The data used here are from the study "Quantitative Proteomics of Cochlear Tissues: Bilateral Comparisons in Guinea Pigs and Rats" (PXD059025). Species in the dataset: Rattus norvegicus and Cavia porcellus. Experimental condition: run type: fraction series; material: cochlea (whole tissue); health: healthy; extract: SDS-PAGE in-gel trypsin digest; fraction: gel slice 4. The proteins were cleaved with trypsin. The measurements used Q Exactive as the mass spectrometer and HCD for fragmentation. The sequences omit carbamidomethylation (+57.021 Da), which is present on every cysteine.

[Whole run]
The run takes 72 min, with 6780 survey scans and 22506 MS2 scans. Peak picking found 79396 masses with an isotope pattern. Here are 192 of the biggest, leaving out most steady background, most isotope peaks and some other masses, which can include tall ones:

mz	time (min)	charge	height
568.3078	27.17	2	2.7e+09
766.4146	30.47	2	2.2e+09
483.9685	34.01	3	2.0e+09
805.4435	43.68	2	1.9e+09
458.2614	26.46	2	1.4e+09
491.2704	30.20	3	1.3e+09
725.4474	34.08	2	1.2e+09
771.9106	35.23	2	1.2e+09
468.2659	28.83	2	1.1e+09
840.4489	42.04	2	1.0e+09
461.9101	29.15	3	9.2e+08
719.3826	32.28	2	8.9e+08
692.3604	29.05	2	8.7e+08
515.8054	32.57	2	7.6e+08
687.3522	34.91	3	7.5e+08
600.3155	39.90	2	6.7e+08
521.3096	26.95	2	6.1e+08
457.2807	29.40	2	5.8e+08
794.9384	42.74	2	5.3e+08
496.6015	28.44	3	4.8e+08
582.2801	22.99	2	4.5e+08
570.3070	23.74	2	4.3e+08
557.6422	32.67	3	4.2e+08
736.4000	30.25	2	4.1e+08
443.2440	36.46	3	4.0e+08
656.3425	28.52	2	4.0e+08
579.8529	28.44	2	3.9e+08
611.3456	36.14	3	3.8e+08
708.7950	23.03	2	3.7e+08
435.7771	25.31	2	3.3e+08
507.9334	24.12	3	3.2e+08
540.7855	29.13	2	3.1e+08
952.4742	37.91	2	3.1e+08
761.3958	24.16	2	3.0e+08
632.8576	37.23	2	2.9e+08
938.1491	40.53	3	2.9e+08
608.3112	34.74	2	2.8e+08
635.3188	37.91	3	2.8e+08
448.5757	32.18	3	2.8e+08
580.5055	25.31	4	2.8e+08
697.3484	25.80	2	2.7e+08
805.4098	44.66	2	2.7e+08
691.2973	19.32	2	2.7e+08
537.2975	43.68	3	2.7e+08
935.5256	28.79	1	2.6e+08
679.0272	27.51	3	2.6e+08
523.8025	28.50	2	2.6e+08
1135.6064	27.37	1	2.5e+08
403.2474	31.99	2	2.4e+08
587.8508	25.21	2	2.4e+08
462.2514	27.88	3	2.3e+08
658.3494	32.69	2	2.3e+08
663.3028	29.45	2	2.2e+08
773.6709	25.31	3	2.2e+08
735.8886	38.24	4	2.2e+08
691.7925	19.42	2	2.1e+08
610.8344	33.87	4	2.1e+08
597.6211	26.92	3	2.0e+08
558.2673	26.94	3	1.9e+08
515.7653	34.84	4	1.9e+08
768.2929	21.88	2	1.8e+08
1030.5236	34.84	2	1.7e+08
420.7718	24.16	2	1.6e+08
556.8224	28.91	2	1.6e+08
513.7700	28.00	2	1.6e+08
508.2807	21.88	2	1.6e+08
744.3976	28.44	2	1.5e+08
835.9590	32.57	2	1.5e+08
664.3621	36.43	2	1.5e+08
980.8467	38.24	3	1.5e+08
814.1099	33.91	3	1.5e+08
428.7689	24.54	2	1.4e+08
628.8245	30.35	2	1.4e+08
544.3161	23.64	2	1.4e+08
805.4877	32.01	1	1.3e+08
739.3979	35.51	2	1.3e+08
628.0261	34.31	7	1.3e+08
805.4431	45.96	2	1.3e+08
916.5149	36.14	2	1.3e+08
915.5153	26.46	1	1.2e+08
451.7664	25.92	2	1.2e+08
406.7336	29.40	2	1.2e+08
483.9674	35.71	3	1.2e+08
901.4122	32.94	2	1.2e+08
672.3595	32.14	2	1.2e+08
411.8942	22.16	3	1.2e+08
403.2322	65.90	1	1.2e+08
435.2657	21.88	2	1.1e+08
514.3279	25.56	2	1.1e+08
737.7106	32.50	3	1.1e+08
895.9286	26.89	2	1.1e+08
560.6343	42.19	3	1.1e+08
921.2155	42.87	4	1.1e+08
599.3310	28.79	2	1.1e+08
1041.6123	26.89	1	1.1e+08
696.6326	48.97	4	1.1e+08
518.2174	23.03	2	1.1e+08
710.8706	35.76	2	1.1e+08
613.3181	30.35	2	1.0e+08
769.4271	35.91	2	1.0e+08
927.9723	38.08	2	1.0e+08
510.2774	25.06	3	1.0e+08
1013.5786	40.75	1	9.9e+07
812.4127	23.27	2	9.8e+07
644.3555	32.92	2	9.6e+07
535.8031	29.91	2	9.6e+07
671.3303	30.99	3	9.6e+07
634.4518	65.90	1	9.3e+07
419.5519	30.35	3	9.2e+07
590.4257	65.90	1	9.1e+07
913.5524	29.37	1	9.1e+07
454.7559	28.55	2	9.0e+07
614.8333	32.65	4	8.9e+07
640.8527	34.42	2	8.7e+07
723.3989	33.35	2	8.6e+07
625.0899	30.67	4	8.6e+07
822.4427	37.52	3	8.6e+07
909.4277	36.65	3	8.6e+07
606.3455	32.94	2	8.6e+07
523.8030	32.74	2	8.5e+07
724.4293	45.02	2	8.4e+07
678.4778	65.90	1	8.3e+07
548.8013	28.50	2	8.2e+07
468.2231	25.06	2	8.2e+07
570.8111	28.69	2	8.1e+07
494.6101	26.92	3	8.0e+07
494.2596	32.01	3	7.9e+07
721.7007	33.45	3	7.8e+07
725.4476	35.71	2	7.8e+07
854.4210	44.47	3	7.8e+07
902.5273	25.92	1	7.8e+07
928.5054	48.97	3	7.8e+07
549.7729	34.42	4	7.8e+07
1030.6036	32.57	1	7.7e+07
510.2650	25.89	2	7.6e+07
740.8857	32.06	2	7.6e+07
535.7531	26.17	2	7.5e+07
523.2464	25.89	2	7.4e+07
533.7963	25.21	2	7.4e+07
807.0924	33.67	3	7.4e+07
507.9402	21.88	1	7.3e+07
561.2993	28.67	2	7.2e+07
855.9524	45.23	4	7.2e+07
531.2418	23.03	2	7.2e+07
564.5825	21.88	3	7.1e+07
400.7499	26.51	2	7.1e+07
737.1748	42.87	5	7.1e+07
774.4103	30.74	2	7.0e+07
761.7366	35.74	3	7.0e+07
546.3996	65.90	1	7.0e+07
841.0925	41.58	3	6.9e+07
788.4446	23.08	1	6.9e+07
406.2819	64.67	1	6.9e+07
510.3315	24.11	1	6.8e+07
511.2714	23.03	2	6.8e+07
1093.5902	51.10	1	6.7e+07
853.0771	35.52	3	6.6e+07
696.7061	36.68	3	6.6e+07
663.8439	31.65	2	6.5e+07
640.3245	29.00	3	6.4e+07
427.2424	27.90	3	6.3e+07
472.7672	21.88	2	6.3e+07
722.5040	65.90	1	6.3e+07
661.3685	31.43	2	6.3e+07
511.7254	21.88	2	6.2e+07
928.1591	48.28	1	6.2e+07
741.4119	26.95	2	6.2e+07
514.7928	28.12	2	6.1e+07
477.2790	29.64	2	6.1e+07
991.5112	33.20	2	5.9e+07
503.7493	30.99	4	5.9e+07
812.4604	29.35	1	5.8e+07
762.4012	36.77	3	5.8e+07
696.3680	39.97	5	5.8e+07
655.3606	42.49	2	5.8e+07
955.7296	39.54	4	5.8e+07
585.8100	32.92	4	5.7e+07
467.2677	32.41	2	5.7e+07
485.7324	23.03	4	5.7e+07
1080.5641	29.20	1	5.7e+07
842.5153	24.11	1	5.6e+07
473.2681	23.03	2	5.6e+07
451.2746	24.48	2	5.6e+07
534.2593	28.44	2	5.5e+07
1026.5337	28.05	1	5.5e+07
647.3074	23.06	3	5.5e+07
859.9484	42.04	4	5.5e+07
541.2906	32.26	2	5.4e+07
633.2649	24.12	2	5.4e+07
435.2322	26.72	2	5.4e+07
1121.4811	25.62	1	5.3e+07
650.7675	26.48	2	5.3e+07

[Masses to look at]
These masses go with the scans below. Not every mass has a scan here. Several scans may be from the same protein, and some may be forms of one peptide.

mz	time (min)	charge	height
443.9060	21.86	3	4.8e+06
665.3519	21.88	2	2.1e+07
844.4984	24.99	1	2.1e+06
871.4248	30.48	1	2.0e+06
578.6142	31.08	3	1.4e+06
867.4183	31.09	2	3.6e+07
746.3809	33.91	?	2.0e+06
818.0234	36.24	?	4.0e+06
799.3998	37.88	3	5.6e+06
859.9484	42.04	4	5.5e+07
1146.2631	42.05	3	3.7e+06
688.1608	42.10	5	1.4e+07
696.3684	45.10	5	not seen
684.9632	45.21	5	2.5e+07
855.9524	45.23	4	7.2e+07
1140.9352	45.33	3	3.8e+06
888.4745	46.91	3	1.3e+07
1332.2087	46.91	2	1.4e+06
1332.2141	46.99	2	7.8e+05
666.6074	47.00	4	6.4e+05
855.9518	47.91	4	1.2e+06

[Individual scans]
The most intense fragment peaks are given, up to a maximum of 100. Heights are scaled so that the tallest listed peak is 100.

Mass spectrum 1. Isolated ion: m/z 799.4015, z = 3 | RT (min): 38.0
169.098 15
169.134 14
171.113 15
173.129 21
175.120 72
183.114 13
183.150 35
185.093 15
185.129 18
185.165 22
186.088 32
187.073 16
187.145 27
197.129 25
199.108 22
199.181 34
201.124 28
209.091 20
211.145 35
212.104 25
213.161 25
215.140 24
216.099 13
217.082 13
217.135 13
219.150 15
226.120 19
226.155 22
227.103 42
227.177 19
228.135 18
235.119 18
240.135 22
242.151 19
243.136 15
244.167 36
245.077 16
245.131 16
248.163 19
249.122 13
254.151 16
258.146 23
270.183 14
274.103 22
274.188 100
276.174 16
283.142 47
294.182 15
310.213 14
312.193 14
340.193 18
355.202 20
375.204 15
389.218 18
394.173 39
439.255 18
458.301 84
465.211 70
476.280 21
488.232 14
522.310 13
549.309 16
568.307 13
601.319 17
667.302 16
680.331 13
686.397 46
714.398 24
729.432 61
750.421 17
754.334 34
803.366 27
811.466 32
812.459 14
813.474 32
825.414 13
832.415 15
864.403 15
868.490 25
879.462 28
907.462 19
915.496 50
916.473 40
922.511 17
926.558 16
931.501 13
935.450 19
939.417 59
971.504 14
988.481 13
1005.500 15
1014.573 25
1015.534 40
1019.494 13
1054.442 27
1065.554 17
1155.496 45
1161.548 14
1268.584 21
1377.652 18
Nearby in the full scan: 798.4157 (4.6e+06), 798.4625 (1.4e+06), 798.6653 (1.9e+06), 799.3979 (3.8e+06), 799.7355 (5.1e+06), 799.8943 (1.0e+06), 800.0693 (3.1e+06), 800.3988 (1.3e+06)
Possible identities:
- DSPNKNFLVIITDGQSYDDVR | 99%
Fragment annotation: 175.120 y1 | 274.188 y2 | 389.218 y3 | 667.302 y5 | 754.334 y6 | 803.366 b7 | 939.417 y8 | 1015.534 b9 | 1054.442 y9 | 1155.496 y10 | 1268.584 y11

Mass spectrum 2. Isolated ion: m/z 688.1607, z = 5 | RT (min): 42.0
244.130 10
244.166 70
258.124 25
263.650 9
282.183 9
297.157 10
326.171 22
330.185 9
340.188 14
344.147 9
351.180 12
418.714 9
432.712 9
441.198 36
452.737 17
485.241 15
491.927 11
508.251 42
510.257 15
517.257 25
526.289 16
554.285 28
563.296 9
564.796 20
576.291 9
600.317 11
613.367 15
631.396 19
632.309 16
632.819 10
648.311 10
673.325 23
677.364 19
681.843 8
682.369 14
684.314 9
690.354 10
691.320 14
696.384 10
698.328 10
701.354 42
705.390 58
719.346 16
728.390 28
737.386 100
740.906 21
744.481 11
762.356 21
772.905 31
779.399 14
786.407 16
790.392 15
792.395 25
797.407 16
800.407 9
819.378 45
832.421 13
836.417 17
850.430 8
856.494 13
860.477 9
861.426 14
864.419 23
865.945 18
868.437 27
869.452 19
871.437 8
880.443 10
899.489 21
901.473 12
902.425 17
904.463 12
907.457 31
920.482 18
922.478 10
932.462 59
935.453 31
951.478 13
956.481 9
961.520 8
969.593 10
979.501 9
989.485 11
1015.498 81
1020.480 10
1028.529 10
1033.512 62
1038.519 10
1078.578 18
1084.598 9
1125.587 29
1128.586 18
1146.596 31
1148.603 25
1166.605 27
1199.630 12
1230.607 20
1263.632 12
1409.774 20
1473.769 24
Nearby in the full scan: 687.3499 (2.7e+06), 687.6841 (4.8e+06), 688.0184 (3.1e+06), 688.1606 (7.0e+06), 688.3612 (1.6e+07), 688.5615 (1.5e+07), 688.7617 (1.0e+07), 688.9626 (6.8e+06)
Possible identities:
- GPAAAAHDAGITIFSVGVAWAPLDDLKDM[Oxidation]ASKPK | 99%
Fragment annotation: 244.130 KD internal | 244.166 y2 | 258.124 AW internal | 282.183 APL internal | 297.157 b4 | 326.171 PLD internal | 330.185 y6-18^2 | 344.147 LDD internal | 351.180 AAAH internal | 441.198 PLDD internal | 491.927 y13^3 | 508.251 b12-18^2 | 517.257 b12^2 | 564.796 b13-18^2 | 576.291 b7 | 613.367 y6-64 | 677.364 y6 | 681.843 b15-18^2 | 691.320 b8 | 705.390 y13-64^2 | 737.386 y13^2 | 740.906 y14-64^2 | 762.356 b9 | 772.905 y14^2 | 792.395 y7 | 819.378 b10 | 856.494 y8-64 | 865.945 y15^2 | 901.473 y16^2 | 904.463 a11 | 920.482 y8 | 932.462 b11 | 979.501 y18^2 | 1015.498 b12-18 | 1033.512 b12 | 1078.578 b23-18^2 | 1084.598 y10-64 | 1128.586 b13-18 | 1146.596 b13 | 1148.603 y10 | 1199.630 y11-64 | 1263.632 y11 | 1409.774 y13-64 | 1473.769 y13
Another precursor seems to contribute: RHPYFYAPELLYYAEK (3+, m/z 687.35): 510.257 y4 | 554.285 b4 | 673.325 y5 | 701.354 b5 | 786.407 y6 | 864.419 b6 | 899.489 y7 | 935.453 b7 | 1028.529 y8 | 1125.587 y9

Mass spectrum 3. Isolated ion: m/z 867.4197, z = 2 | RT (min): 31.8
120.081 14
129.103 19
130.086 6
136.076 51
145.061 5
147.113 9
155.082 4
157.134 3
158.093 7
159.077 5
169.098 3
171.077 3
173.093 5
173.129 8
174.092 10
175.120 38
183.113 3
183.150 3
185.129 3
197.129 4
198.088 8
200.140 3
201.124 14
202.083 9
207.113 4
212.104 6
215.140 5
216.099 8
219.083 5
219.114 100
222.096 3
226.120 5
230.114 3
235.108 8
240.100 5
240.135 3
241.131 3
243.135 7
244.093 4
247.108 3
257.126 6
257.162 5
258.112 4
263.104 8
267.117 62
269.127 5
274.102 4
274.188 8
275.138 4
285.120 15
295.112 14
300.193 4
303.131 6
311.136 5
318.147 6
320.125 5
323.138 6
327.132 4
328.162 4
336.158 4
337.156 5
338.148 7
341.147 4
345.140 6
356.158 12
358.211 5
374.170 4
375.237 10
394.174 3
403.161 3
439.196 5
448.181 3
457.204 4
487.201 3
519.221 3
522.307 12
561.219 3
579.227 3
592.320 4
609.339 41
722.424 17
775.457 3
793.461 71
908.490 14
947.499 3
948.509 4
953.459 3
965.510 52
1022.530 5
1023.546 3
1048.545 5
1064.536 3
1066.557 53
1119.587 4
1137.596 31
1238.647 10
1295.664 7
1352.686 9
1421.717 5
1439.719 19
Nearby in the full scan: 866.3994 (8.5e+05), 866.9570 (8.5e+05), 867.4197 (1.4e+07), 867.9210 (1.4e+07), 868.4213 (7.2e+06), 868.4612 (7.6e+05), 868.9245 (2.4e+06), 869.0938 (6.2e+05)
Possible identities:
- YMSGGTATGDAISFTVR | 99%
Fragment annotation: 120.081 imm F | 136.076 imm Y | 145.061 SG internal | 155.082 TA-18 internal | 157.134 AI-28 internal | 158.093 y1-17 | 159.077 GT internal | 173.093 TA internal | 173.129 IS-28 internal | 175.120 y1 | 183.113 IS-18 internal | 185.129 AI internal | 198.088 GGT-18 internal | 201.124 IS internal | 202.083 SGG internal | 207.113 SF-28 internal | 212.104 GTA-18 internal | 216.099 GGT internal | 219.083 MS internal | 230.114 GTA internal | 235.108 SF internal | 244.093 GDA internal | 257.162 y2-17 | 267.117 a2 | 274.188 y2 | 295.112 b2 | 303.131 SGGT internal | 318.147 SFT-18 internal | 336.158 SFT internal | 345.140 ATGD internal | 358.211 y3-17 | 375.237 y3 | 522.307 y4 | 579.227 b6-18 | 609.339 y5 | 722.424 y6 | 775.457 y7-18 | 793.461 y7 | 908.490 y8 | 947.499 y9-18 | 965.510 y9 | 1048.545 y10-18 | 1066.557 y10 | 1119.587 y11-18 | 1137.596 y11 | 1238.647 y12 | 1295.664 y13 | 1352.686 y14 | 1421.717 y15-18 | 1439.719 y15

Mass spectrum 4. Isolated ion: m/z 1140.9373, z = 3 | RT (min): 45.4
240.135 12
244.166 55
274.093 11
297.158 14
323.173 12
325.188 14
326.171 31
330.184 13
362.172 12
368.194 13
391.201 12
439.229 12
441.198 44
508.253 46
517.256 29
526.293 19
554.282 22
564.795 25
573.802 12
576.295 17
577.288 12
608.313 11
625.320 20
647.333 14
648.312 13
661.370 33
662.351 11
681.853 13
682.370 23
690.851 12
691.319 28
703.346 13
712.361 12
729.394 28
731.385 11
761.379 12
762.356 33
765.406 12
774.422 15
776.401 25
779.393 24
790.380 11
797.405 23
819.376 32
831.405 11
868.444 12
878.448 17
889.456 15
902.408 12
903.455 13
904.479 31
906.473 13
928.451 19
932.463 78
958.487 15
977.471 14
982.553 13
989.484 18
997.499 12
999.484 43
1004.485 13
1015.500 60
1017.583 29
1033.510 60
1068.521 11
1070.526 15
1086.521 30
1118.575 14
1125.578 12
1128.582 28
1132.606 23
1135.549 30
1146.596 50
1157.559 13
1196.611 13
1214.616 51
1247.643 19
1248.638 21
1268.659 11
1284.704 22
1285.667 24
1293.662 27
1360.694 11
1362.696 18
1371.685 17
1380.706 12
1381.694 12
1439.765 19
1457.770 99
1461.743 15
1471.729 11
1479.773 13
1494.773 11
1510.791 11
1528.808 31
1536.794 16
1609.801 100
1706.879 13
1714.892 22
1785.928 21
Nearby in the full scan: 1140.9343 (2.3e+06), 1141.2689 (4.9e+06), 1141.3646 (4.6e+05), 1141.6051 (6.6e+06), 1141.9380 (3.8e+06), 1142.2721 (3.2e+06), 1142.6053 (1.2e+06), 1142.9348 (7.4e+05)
Relative to scan 2, the neutral mass is about 15.98 Da lighter. Recurring here: scan 2's b8, b9, b10, b11, b12, b12^2, b13 and y2. Shifted by that mass, divided by the ion's charge: scan 2's y7 to 776.401, y10 to 1132.606, y11 to 1247.643, y13 to 1457.770, y13^2 to 729.394.
Possible identities:
- GPAAAAHDAGITIFSVGVAWAPLDDLKDMASKPK | 99%
Fragment annotation: 240.135 PAA internal | 244.166 y2 | 297.158 b4 | 326.171 PLD internal | 368.194 b5 | 391.201 FSVG internal | 439.229 b6 | 441.198 PLDD internal | 508.253 b12-18^2 | 517.256 b12^2 | 554.282 PLDDL internal | 564.795 b13-18^2 | 573.802 b13^2 | 576.295 b7 | 647.333 b14^2 | 661.370 y6 | 681.853 b15-18^2 | 690.851 b15^2 | 691.319 b8 | 729.394 y13^2 | 731.385 b16-18^2 | 762.356 b9 | 776.401 y7 | 819.376 b10 | 932.463 b11 | 1015.500 b12-18 | 1017.583 y9 | 1033.510 b12 | 1128.582 b13-18 | 1132.606 y10 | 1146.596 b13 | 1247.643 y11 | 1248.638 y11 iso1 | 1293.662 b14 | 1362.696 b15-18 | 1380.706 b15 | 1439.765 y13-18 | 1457.770 y13 | 1461.743 b16-18 | 1479.773 b16 | 1510.791 y14-18 | 1528.808 y14 | 1536.794 b17 | 1706.879 b19 | 1714.892 y15 | 1785.928 y16

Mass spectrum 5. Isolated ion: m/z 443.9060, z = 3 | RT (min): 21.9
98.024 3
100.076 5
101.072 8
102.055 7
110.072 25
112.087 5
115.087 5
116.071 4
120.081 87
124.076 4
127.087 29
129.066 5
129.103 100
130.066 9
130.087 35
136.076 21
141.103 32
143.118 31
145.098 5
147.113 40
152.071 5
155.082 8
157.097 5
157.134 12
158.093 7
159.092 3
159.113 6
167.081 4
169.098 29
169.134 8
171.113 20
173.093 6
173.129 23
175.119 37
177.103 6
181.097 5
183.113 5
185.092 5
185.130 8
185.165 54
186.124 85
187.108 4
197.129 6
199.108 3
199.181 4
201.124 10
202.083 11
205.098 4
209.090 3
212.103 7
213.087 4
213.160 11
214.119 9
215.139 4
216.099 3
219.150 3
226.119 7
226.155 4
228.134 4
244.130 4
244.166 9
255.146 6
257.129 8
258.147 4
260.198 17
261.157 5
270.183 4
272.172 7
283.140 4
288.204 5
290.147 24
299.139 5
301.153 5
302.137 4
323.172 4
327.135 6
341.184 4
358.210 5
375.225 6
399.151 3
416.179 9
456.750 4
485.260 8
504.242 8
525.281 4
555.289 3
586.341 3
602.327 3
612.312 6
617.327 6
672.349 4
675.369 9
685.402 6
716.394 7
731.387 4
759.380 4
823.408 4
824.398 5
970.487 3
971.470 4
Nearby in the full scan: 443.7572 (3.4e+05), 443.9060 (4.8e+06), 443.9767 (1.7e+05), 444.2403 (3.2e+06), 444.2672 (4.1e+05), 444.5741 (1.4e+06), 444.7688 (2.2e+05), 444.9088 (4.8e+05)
Possible identities:
- NVFGPVRDSPNK | 99%
Fragment annotation: 112.087 imm R-17 | 120.081 imm F | 129.103 y1-18 | 130.087 y1-17 | 147.113 y1 | 186.124 a2 | 214.119 b2 | 244.130 y2-17 | 261.157 y2 | 341.184 y3-17 | 358.210 y3 | 456.750 y8^2 | 485.260 y9^2 | 555.289 PVRDS internal

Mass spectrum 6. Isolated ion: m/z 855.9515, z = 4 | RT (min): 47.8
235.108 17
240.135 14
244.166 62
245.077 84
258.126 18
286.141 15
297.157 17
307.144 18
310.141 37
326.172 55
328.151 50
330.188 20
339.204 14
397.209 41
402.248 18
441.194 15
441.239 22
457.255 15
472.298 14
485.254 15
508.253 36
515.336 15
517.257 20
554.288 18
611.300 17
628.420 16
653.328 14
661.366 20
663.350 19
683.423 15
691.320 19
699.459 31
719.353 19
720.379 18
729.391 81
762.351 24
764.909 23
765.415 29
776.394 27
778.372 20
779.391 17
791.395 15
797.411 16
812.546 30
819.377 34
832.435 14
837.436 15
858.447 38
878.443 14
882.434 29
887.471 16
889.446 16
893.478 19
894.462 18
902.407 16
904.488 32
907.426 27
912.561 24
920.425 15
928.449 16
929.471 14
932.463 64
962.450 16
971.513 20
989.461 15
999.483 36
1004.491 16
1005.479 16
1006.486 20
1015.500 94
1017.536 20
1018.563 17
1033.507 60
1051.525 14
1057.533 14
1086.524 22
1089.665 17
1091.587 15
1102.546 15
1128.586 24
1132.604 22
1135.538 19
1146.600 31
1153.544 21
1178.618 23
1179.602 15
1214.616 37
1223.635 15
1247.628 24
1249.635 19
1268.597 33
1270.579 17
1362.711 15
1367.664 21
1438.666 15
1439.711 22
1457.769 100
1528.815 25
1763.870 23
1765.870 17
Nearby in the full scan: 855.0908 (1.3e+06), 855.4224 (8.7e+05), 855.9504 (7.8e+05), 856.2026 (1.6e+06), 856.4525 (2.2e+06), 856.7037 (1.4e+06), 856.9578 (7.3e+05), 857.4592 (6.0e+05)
Same neutral mass as scan 4, at another charge, but 2 min later. Recurring here: scan 4's y2, y6, y7, y10, y11, y13, y13^2 and y14.
Possible identities:
- GPAAAAHDAGITIFSVGVAWAPLDDLKDMASKPK | 99%
Fragment annotation: 240.135 PAA internal | 244.166 y2 | 297.157 b4 | 326.172 PLD internal | 397.209 APLD internal | 508.253 b12-18^2 | 517.257 b12^2 | 554.288 PLDDL internal | 661.366 y6 | 691.320 b8 | 720.379 y13-18^2 | 729.391 y13^2 | 762.351 b9 | 764.909 y14^2 | 765.415 y14^2 iso1 | 776.394 y7 | 819.377 b10 | 887.471 y8-17 | 893.478 y16^2 | 904.488 y8 | 932.463 b11 | 971.513 y18^2 | 1015.500 b12-18 | 1033.507 b12 | 1128.586 b13-18 | 1132.604 y10 | 1146.600 b13 | 1247.628 y11 | 1457.769 y13 | 1528.815 y14

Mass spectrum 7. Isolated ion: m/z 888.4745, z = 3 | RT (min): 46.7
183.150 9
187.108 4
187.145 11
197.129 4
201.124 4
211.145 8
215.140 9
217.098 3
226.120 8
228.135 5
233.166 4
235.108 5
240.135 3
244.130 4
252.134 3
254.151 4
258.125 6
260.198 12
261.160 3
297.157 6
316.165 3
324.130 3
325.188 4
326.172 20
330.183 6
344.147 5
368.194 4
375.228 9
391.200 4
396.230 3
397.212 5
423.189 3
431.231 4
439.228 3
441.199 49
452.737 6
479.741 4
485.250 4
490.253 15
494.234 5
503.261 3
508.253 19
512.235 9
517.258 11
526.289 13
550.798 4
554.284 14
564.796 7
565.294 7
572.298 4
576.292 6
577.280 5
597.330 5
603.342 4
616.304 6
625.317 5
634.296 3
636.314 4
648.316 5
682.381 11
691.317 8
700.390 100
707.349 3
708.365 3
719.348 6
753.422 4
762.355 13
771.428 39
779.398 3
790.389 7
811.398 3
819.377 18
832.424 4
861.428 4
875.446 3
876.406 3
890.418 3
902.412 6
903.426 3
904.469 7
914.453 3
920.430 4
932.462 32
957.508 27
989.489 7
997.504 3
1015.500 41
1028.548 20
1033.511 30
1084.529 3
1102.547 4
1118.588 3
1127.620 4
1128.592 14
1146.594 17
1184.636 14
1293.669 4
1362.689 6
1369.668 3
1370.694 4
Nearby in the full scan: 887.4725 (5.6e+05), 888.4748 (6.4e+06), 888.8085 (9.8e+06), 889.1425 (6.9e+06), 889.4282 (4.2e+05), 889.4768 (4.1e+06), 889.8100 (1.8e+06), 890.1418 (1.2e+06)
Relative to scan 6, this peptide measures about 757.38 Da lighter. The peaks in common include that scan's b4, b8, b9, b10, b11, b12, b12^2 and b13. Moved by the same mass: that scan's y10 to 375.228 (y3 here), y11 to 490.253 (y4 here), y13 to 700.390 (y6 here), y14 to 771.428 (y7 here).
Possible identities:
- GPAAAAHDAGITIFSVGVAWAPLDDLK | 99%
Fragment annotation: 183.150 PL-28 internal | 187.108 SV internal | 187.145 IT-28 internal | 197.129 IT-18 internal | 211.145 PL internal | 215.140 IT internal | 217.098 FS-18 internal | 226.120 b3 | 228.135 GVA internal | 233.166 IF-28 internal | 235.108 FS internal | 240.135 PAA internal | 244.130 SVG internal | 258.125 AW internal | 260.198 y2 | 261.160 IF internal | 297.157 b4 | 324.130 AHD internal | 326.172 PLD internal | 344.147 LDD internal | 368.194 b5 | 375.228 y3 | 391.200 FSVG internal | 397.212 APLD internal | 439.228 b6 | 441.199 PLDD internal | 490.253 y4 | 508.253 b12-18^2 | 517.258 b12^2 | 554.284 PLDDL internal | 564.796 b13-18^2 | 565.294 b13-18^2 iso1 | 576.292 b7 | 603.342 y5 | 682.381 y6-18 | 691.317 b8 | 700.390 y6 | 753.422 y7-18 | 762.355 b9 | 771.428 y7 | 819.377 b10 | 904.469 a11 | 914.453 b11-18 | 932.462 b11 | 957.508 y8 | 1015.500 b12-18 | 1028.548 y9 | 1033.511 b12 | 1127.620 y10 | 1128.592 b13-18 | 1146.594 b13 | 1184.636 y11 | 1293.669 b14 | 1362.689 b15-18

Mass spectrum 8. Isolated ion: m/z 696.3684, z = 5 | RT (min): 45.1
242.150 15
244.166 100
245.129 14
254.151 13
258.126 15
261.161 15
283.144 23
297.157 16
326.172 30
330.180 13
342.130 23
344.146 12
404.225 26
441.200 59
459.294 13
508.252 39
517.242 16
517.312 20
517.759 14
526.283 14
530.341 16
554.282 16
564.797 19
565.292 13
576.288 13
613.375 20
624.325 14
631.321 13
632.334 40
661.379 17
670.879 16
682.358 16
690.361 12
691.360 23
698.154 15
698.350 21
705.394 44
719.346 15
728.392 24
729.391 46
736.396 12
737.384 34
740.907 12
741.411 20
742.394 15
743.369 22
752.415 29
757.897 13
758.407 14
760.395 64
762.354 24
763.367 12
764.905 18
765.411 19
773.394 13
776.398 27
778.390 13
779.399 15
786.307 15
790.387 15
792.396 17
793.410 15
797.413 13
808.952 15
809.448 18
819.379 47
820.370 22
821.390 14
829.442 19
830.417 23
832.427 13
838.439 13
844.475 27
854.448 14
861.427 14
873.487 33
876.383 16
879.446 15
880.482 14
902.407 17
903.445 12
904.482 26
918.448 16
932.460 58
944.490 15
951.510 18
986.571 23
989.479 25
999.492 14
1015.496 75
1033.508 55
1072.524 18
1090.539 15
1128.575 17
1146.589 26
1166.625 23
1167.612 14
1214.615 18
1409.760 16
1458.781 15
Possible identities: none found

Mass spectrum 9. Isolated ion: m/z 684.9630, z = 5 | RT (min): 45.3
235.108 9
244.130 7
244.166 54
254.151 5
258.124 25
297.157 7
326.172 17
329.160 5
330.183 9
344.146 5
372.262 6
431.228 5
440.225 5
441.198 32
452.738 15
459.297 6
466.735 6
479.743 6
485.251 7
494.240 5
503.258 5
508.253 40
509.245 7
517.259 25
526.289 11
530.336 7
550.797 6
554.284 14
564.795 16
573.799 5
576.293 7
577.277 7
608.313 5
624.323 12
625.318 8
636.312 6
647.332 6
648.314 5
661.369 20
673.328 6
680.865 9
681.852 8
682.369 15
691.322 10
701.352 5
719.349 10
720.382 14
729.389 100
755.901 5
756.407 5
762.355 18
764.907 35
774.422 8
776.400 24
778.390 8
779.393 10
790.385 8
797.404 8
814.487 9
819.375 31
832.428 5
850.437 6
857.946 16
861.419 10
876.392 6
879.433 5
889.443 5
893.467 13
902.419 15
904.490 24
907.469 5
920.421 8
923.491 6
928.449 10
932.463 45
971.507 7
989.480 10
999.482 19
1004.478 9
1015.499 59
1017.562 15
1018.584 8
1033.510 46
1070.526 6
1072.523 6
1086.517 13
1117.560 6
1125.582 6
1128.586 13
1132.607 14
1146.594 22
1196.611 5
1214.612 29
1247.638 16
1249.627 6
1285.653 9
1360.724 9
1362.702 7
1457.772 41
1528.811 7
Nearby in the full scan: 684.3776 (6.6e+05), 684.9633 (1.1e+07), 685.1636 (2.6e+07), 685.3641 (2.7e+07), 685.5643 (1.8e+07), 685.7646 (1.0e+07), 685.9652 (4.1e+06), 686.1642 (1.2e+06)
Same neutral mass as scan 6, at another charge, but 2 min earlier. The peaks in common include scan 6's y10, y11, y13, y13^2, y14, y14^2, y16^2 and y18^2.
Possible identities:
- GPAAAAHDAGITIFSVGVAWAPLDDLKDMASKPK | 99%
Fragment annotation: 235.108 FS internal | 244.130 KD internal | 244.166 y2 | 258.124 AW internal | 297.157 b4 | 326.172 PLD internal | 329.160 AWA internal | 344.146 LDD internal | 372.262 y3 | 441.198 PLDD internal | 459.297 y4 | 466.735 b11^2 | 508.253 b12-18^2 | 517.259 b12^2 | 530.336 y5 | 554.284 PLDDL internal | 564.795 b13-18^2 | 573.799 b13^2 | 576.293 b7 | 624.323 y11^2 | 647.332 b14^2 | 661.369 y6 | 680.865 y12^2 | 681.852 b15-18^2 | 691.322 b8 | 720.382 y13-18^2 | 729.389 y13^2 | 755.901 y14-18^2 | 756.407 y14-18^2 iso1 | 762.355 b9 | 764.907 y14^2 | 776.400 y7 | 819.375 b10 | 857.946 y15^2 | 893.467 y16^2 | 904.490 y8 | 932.463 b11 | 971.507 y18^2 | 1015.499 b12-18 | 1033.510 b12 | 1128.586 b13-18 | 1132.607 y10 | 1146.594 b13 | 1247.638 y11 | 1360.724 y12 | 1457.772 y13 | 1528.811 y14

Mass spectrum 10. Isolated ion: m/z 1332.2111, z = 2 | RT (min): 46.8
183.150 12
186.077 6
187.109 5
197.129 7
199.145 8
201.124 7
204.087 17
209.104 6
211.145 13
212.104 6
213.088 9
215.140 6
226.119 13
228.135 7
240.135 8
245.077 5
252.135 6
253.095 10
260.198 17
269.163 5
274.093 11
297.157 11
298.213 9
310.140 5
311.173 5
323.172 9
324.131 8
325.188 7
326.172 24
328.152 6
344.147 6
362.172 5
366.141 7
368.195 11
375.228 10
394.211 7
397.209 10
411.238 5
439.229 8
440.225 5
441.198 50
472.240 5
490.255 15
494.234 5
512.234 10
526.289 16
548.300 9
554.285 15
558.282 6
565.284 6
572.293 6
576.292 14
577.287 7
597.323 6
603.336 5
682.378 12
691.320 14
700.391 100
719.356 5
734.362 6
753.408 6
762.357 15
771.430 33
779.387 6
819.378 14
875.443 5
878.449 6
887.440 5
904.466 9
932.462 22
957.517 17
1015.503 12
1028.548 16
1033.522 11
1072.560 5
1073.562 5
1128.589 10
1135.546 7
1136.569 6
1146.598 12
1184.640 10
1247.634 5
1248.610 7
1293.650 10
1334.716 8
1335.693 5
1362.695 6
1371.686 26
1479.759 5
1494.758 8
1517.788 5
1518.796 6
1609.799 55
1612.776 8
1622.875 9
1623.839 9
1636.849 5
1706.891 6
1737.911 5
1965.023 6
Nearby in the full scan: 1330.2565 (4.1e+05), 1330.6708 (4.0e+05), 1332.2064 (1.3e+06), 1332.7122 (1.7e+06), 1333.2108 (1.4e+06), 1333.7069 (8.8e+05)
Same neutral mass as scan 7, in a different charge state and at about the same time. Shared peaks include that scan's y3, y4, y5, y6, y7, y8, y9 and y11.
Possible identities:
- GPAAAAHDAGITIFSVGVAWAPLDDLK | 99%
Fragment annotation: 183.150 PL-28 internal | 187.109 SV internal | 197.129 IT-18 internal | 209.104 AH internal | 211.145 PL internal | 215.140 IT internal | 226.119 b3 | 228.135 GVA internal | 240.135 PAA internal | 253.095 HD internal | 260.198 y2 | 269.163 a4 | 297.157 b4 | 311.173 PAAA internal | 324.131 AHD internal | 326.172 PLD internal | 344.147 LDD internal | 368.195 b5 | 375.228 y3 | 397.209 APLD internal | 411.238 a6 | 439.229 b6 | 441.198 PLDD internal | 472.240 y4-18 | 490.255 y4 | 548.300 a7 | 554.285 PLDDL internal | 558.282 b7-18 | 576.292 b7 | 603.336 y5 | 682.378 y6-18 | 691.320 b8 | 700.391 y6 | 734.362 a9 | 753.408 y7-18 | 762.357 b9 | 771.430 y7 | 819.378 b10 | 904.466 a11 | 932.462 b11 | 957.517 y8 | 1015.503 b12-18 | 1028.548 y9 | 1033.522 b12 | 1128.589 b13-18 | 1146.598 b13 | 1184.640 y11 | 1293.650 b14 | 1362.695 b15-18 | 1479.759 b16 | 1518.796 b17-18 | 1706.891 b19

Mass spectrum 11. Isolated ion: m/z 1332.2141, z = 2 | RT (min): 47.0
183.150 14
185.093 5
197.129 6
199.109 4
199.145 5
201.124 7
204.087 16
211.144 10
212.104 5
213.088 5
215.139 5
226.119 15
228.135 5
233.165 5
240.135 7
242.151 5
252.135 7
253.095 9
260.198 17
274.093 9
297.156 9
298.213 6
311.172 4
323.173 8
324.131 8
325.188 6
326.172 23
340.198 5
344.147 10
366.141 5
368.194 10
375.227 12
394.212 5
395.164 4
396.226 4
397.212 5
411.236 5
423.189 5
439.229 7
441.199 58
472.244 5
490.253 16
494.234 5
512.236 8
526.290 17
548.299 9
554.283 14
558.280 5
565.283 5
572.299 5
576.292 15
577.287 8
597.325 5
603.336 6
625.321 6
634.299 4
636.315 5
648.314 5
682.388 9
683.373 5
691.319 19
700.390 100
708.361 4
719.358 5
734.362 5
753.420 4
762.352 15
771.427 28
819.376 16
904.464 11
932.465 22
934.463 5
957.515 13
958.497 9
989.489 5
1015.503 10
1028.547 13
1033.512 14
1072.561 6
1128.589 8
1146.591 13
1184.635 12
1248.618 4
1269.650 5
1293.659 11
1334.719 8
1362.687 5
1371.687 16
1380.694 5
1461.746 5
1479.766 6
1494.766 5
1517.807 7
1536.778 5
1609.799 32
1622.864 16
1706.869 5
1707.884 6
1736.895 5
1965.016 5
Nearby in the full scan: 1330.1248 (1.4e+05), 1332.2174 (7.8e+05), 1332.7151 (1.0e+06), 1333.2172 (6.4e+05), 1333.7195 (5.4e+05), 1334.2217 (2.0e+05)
Same precursor as scan 10 and at about the same time. The peaks in common include scan 10's y3, y4, y5, y6, y7, y8, y9 and y11.
Possible identities:
- GPAAAAHDAGITIFSVGVAWAPLDDLK | 90%
Fragment annotation: 183.150 PL-28 internal | 197.129 IT-18 internal | 211.144 PL internal | 215.139 IT internal | 226.119 b3 | 228.135 GVA internal | 240.135 PAA internal | 242.151 AGI internal | 253.095 HD internal | 260.198 y2 | 297.156 b4 | 311.172 PAAA internal | 324.131 AHD internal | 326.172 PLD internal | 340.198 a5 | 344.147 LDD internal | 368.194 b5 | 375.227 y3 | 397.212 APLD internal | 411.236 a6 | 439.229 b6 | 441.199 PLDD internal | 472.244 y4-18 | 490.253 y4 | 548.299 a7 | 554.283 PLDDL internal | 558.280 b7-18 | 576.292 b7 | 603.336 y5 | 691.319 b8 | 700.390 y6 | 734.362 a9 | 753.420 y7-18 | 762.352 b9 | 771.427 y7 | 819.376 b10 | 904.464 a11 | 932.465 b11 | 957.515 y8 | 1015.503 b12-18 | 1028.547 y9 | 1033.512 b12 | 1128.589 b13-18 | 1146.591 b13 | 1184.635 y11 | 1293.659 b14 | 1362.687 b15-18 | 1380.694 b15 | 1461.746 b16-18 | 1479.766 b16 | 1517.807 y14 | 1536.778 b17

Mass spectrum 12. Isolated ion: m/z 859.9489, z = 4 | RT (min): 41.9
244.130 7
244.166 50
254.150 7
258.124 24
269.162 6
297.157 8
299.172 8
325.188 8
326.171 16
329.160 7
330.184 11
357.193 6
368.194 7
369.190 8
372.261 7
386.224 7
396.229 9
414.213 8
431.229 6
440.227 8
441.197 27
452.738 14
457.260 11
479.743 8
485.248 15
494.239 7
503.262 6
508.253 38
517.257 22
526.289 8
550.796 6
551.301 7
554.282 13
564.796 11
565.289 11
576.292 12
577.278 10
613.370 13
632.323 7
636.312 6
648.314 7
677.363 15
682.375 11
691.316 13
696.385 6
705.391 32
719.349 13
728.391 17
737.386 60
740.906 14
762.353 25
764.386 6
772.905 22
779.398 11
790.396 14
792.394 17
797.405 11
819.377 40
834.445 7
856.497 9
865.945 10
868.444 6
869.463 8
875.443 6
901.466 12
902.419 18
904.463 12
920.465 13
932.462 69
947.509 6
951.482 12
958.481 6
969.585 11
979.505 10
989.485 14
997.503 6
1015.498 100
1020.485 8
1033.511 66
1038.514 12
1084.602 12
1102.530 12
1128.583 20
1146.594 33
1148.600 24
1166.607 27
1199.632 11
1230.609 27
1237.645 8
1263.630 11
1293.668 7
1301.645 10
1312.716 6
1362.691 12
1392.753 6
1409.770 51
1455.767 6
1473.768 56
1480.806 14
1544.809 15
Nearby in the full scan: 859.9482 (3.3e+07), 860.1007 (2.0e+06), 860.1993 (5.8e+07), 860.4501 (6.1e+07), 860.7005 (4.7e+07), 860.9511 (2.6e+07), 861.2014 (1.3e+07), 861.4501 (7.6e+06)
Same neutral mass as scan 2, in a different charge state and at about the same time. Recurring here: that scan's y10, y11, y13, y13^2, y14^2, y15^2, y16^2 and y18^2.
Possible identities:
- GPAAAAHDAGITIFSVGVAWAPLDDLKDM[Oxidation]ASKPK | 99%
Fragment annotation: 244.130 KD internal | 244.166 y2 | 258.124 AW internal | 269.162 a4 | 297.157 b4 | 326.171 PLD internal | 329.160 AWA internal | 330.184 y6-18^2 | 357.193 VAW internal | 368.194 b5 | 372.261 y3 | 414.213 GVAW internal | 441.197 PLDD internal | 508.253 b12-18^2 | 517.257 b12^2 | 554.282 PLDDL internal | 564.796 b13-18^2 | 576.292 b7 | 613.370 y6-64 | 632.323 y11^2 | 677.363 y6 | 682.375 PLDDLK internal | 691.316 b8 | 705.391 y13-64^2 | 728.391 y7-64 | 737.386 y13^2 | 740.906 y14-64^2 | 762.353 b9 | 772.905 y14^2 | 792.394 y7 | 819.377 b10 | 856.497 y8-64 | 865.945 y15^2 | 869.463 y16-64^2 | 901.466 y16^2 | 904.463 a11 | 932.462 b11 | 947.509 y18-64^2 | 979.505 y18^2 | 1015.498 b12-18 | 1033.511 b12 | 1084.602 y10-64 | 1128.583 b13-18 | 1146.594 b13 | 1148.600 y10 | 1199.632 y11-64 | 1263.630 y11 | 1293.668 b14 | 1312.716 y12-64 | 1362.691 b15-18 | 1409.770 y13-64 | 1455.767 y13-18 | 1473.768 y13 | 1480.806 y14-64 | 1544.809 y14

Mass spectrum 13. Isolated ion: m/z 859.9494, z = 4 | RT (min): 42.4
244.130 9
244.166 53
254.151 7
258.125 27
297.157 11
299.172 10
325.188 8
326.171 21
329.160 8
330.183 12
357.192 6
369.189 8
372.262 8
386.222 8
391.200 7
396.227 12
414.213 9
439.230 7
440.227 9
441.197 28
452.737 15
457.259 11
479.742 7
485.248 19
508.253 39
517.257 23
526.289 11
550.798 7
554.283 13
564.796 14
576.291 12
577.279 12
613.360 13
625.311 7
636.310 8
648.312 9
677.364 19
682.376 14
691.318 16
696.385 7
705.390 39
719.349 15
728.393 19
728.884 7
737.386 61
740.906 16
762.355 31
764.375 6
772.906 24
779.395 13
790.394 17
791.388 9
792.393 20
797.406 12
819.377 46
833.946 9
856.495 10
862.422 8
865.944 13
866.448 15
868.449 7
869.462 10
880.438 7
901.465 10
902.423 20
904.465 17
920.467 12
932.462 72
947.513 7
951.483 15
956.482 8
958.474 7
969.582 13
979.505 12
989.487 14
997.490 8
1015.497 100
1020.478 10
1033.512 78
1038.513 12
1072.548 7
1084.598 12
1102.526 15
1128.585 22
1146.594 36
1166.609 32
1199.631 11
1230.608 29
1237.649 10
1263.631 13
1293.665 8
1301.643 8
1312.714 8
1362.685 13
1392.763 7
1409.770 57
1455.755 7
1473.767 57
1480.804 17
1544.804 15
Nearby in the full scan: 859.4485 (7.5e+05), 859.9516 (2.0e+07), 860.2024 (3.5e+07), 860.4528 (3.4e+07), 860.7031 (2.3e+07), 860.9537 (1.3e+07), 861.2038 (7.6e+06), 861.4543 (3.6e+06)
The same neutral mass as scan 2, at another charge and at about the same time. Recurring here: scan 2's y7, y11, y13, y13^2, y14^2, y15^2, y16^2 and y18^2.
Possible identities:
- GPAAAAHDAGITIFSVGVAWAPLDDLKDM[Oxidation]ASKPK | 99%
Fragment annotation: 244.130 KD internal | 244.166 y2 | 258.125 AW internal | 297.157 b4 | 326.171 PLD internal | 329.160 AWA internal | 330.183 y6-18^2 | 357.192 VAW internal | 372.262 y3 | 391.200 FSVG internal | 414.213 GVAW internal | 439.230 b6 | 441.197 PLDD internal | 508.253 b12-18^2 | 517.257 b12^2 | 554.283 PLDDL internal | 564.796 b13-18^2 | 576.291 b7 | 677.364 y6 | 682.376 PLDDLK internal | 691.318 b8 | 705.390 y13-64^2 | 728.393 y7-64 | 737.386 y13^2 | 740.906 y14-64^2 | 762.355 b9 | 772.906 y14^2 | 791.388 a10 | 792.393 y7 | 819.377 b10 | 833.946 y15-64^2 | 856.495 y8-64 | 865.944 y15^2 | 866.448 y15^2 iso1 | 869.462 y16-64^2 | 901.465 y16^2 | 904.465 a11 | 932.462 b11 | 947.513 y18-64^2 | 969.582 y9-64 | 979.505 y18^2 | 1015.497 b12-18 | 1033.512 b12 | 1084.598 y10-64 | 1128.585 b13-18 | 1146.594 b13 | 1199.631 y11-64 | 1263.631 y11 | 1293.665 b14 | 1312.714 y12-64 | 1362.685 b15-18 | 1409.770 y13-64 | 1455.755 y13-18 | 1473.767 y13 | 1480.804 y14-64 | 1544.804 y14

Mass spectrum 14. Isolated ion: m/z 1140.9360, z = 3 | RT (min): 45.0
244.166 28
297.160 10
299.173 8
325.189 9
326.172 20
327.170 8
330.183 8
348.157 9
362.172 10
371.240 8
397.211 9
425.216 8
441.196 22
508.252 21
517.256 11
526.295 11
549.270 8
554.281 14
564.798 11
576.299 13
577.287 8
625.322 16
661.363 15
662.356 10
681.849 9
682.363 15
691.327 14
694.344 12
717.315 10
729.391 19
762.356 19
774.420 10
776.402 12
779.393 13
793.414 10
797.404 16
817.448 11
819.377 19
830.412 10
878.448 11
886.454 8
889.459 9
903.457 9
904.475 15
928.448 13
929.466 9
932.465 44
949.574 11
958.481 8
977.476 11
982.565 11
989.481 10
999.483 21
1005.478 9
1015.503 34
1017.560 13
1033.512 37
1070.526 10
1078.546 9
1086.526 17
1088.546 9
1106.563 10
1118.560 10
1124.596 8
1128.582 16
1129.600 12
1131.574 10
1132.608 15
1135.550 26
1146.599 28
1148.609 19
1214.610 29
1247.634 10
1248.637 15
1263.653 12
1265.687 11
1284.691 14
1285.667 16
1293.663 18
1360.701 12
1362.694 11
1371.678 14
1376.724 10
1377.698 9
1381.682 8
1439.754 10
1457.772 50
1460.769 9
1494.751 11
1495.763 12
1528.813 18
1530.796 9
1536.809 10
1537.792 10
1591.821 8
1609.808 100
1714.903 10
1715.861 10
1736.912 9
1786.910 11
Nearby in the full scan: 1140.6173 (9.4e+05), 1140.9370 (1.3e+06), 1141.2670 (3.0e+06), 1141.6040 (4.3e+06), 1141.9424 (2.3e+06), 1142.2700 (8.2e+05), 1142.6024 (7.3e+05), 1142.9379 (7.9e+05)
Same precursor as scan 4 and at about the same time. Recurring here: that scan's y6, y7, y10, y11, y13, y13^2, y14 and y15.
Possible identities:
- GPAAAAHDAGITIFSVGVAWAPLDDLKDMASKPK | 99%
Fragment annotation: 244.166 y2 | 297.160 b4 | 326.172 PLD internal | 397.211 APLD internal | 441.196 PLDD internal | 508.252 b12-18^2 | 517.256 b12^2 | 554.281 PLDDL internal | 564.798 b13-18^2 | 576.299 b7 | 661.363 y6 | 681.849 b15-18^2 | 691.327 b8 | 729.391 y13^2 | 762.356 b9 | 776.402 y7 | 819.377 b10 | 932.465 b11 | 1015.503 b12-18 | 1033.512 b12 | 1128.582 b13-18 | 1129.600 y21-17^2 | 1132.608 y10 | 1146.599 b13 | 1247.634 y11 | 1248.637 y11 iso1 | 1293.663 b14 | 1360.701 y12 | 1362.694 b15-18 | 1439.754 y13-18 | 1457.772 y13 | 1528.813 y14 | 1536.809 b17 | 1714.903 y15

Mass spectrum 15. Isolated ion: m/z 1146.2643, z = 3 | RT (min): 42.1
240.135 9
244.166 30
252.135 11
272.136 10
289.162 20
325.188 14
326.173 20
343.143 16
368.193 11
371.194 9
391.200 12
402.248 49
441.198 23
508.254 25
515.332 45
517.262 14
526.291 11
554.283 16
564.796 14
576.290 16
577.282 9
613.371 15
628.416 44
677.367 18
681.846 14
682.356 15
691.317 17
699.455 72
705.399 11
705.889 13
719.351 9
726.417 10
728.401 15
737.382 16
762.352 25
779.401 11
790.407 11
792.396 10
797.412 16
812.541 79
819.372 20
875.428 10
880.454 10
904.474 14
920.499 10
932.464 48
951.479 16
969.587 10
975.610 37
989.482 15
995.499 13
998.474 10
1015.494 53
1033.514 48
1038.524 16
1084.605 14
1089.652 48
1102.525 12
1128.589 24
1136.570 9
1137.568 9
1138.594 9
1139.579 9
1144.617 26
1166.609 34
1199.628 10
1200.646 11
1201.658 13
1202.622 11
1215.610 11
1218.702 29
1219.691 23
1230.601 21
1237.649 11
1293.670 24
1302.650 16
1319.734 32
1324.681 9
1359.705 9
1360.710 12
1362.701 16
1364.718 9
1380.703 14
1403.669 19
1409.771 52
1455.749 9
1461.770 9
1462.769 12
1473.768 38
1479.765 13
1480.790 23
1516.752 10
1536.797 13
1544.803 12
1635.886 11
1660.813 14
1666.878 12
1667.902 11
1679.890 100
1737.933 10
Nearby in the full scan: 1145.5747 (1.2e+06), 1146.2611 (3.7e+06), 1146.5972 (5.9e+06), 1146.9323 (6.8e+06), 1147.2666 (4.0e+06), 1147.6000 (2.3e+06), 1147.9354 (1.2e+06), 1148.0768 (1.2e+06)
Same neutral mass as scan 13, at another charge and at about the same time. Shared peaks include that scan's b12^2, b14, y2, y6, y7, y13, y13^2 and y14.
Possible identities:
- GPAAAAHDAGITIFSVGVAWAPLDDLKDM[Oxidation]ASKPK | 99%
Fragment annotation: 240.135 PAA internal | 244.166 y2 | 326.173 PLD internal | 368.193 b5 | 391.200 FSVG internal | 441.198 PLDD internal | 508.254 b12-18^2 | 517.262 b12^2 | 554.283 PLDDL internal | 564.796 b13-18^2 | 576.290 b7 | 613.371 y6-64 | 677.367 y6 | 681.846 b15-18^2 | 691.317 b8 | 728.401 y7-64 | 737.382 y13^2 | 762.352 b9 | 792.396 y7 | 819.372 b10 | 920.499 y8 | 932.464 b11 | 1015.494 b12-18 | 1033.514 b12 | 1084.605 y10-64 | 1128.589 b13-18 | 1137.568 y21-17^2 | 1199.628 y11-64 | 1202.622 b25^2 | 1293.670 b14 | 1359.705 y12-17 | 1360.710 y12-17 iso1 | 1362.701 b15-18 | 1364.718 y26-18^2 | 1380.703 b15 | 1409.771 y13-64 | 1455.749 y13-18 | 1461.770 b16-18 | 1462.769 b16-18 iso1 | 1473.768 y13 | 1479.765 b16 | 1536.797 b17 | 1544.803 y14 | 1666.878 y15-64 | 1737.933 y16-64

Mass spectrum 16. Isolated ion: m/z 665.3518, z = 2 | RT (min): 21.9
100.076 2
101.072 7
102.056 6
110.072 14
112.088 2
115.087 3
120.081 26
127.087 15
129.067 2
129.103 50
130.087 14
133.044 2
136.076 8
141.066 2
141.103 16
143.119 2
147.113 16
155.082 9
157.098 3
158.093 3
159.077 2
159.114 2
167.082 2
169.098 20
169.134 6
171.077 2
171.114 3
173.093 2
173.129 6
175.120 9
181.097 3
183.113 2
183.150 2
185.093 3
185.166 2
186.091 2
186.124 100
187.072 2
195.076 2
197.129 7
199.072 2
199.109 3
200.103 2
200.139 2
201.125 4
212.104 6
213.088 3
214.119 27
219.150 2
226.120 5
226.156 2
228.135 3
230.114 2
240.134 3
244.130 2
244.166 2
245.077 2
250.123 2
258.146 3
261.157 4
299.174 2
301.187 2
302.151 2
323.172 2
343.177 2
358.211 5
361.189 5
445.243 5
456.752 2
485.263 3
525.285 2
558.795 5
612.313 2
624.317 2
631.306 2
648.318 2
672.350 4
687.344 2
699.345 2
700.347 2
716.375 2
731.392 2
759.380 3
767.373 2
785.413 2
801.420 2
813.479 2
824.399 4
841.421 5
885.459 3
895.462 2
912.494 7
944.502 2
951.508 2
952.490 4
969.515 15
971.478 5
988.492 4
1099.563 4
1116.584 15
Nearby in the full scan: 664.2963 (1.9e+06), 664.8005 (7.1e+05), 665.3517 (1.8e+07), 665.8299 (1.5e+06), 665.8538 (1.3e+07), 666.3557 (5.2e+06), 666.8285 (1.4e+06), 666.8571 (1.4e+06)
The same neutral mass as scan 5, in a different charge state and at about the same time. Recurring here: that scan's b2, y1, y2, y3, y8^2 and y9^2.
Possible identities:
- NVFGPVRDSPNK | 99%
Fragment annotation: 112.088 imm R-17 | 120.081 imm F | 127.087 GP-28 internal | 129.103 y1-18 | 130.087 y1-17 | 147.113 y1 | 155.082 GP internal | 157.098 SP-28 internal | 167.082 SP-18 internal | 169.134 PV-28 internal | 185.093 SP internal | 186.124 a2 | 197.129 PV internal | 212.104 PN internal | 214.119 b2 | 244.130 y2-17 | 261.157 y2 | 302.151 FGP internal | 343.177 b3-18 | 358.211 y3 | 361.189 b3 | 445.243 y4 | 456.752 y8^2 | 485.263 y9^2 | 558.795 y10^2 | 699.345 y6-17 | 716.375 y6 | 885.459 b8 | 895.462 y8-17 | 912.494 y8 | 951.508 y9-18 | 952.490 y9-17 | 969.515 y9 | 1099.563 y10-17 | 1116.584 y10

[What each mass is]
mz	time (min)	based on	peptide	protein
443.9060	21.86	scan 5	NVFGPVRDSPNK	COCH
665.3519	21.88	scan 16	NVFGPVRDSPNK	COCH
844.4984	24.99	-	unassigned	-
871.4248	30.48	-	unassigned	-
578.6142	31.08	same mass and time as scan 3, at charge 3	YMSGGTATGDAISFTVR	COCH
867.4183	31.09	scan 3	YMSGGTATGDAISFTVR	COCH
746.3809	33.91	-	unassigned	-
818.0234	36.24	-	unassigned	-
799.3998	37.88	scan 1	DSPNKNFLVIITDGQSYDDVR	COCH
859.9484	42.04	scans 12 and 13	GPAAAAHDAGITIFSVGVAWAPLDDLKDM[Oxidation]ASKPK	COCH
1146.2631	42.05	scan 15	GPAAAAHDAGITIFSVGVAWAPLDDLKDM[Oxidation]ASKPK	COCH
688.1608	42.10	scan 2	GPAAAAHDAGITIFSVGVAWAPLDDLKDM[Oxidation]ASKPK	COCH
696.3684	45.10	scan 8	unassigned	-
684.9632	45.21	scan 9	GPAAAAHDAGITIFSVGVAWAPLDDLKDMASKPK	COCH
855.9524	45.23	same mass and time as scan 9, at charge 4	GPAAAAHDAGITIFSVGVAWAPLDDLKDMASKPK	COCH
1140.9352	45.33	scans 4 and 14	GPAAAAHDAGITIFSVGVAWAPLDDLKDMASKPK	COCH
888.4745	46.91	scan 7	GPAAAAHDAGITIFSVGVAWAPLDDLK	COCH
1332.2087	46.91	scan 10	GPAAAAHDAGITIFSVGVAWAPLDDLK	COCH
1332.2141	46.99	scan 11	GPAAAAHDAGITIFSVGVAWAPLDDLK	COCH
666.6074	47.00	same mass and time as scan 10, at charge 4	GPAAAAHDAGITIFSVGVAWAPLDDLK	COCH
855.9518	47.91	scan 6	GPAAAAHDAGITIFSVGVAWAPLDDLKDMASKPK	COCH

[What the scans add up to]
- Scans 1, 2, 3, 4, 5, 6, 7, 9, 10, 11, 12, 13, 14, 15 and 16: 5 peptides of Cochlin (COCH, P84552). These scans cover residues 439-517 of its 550 residues.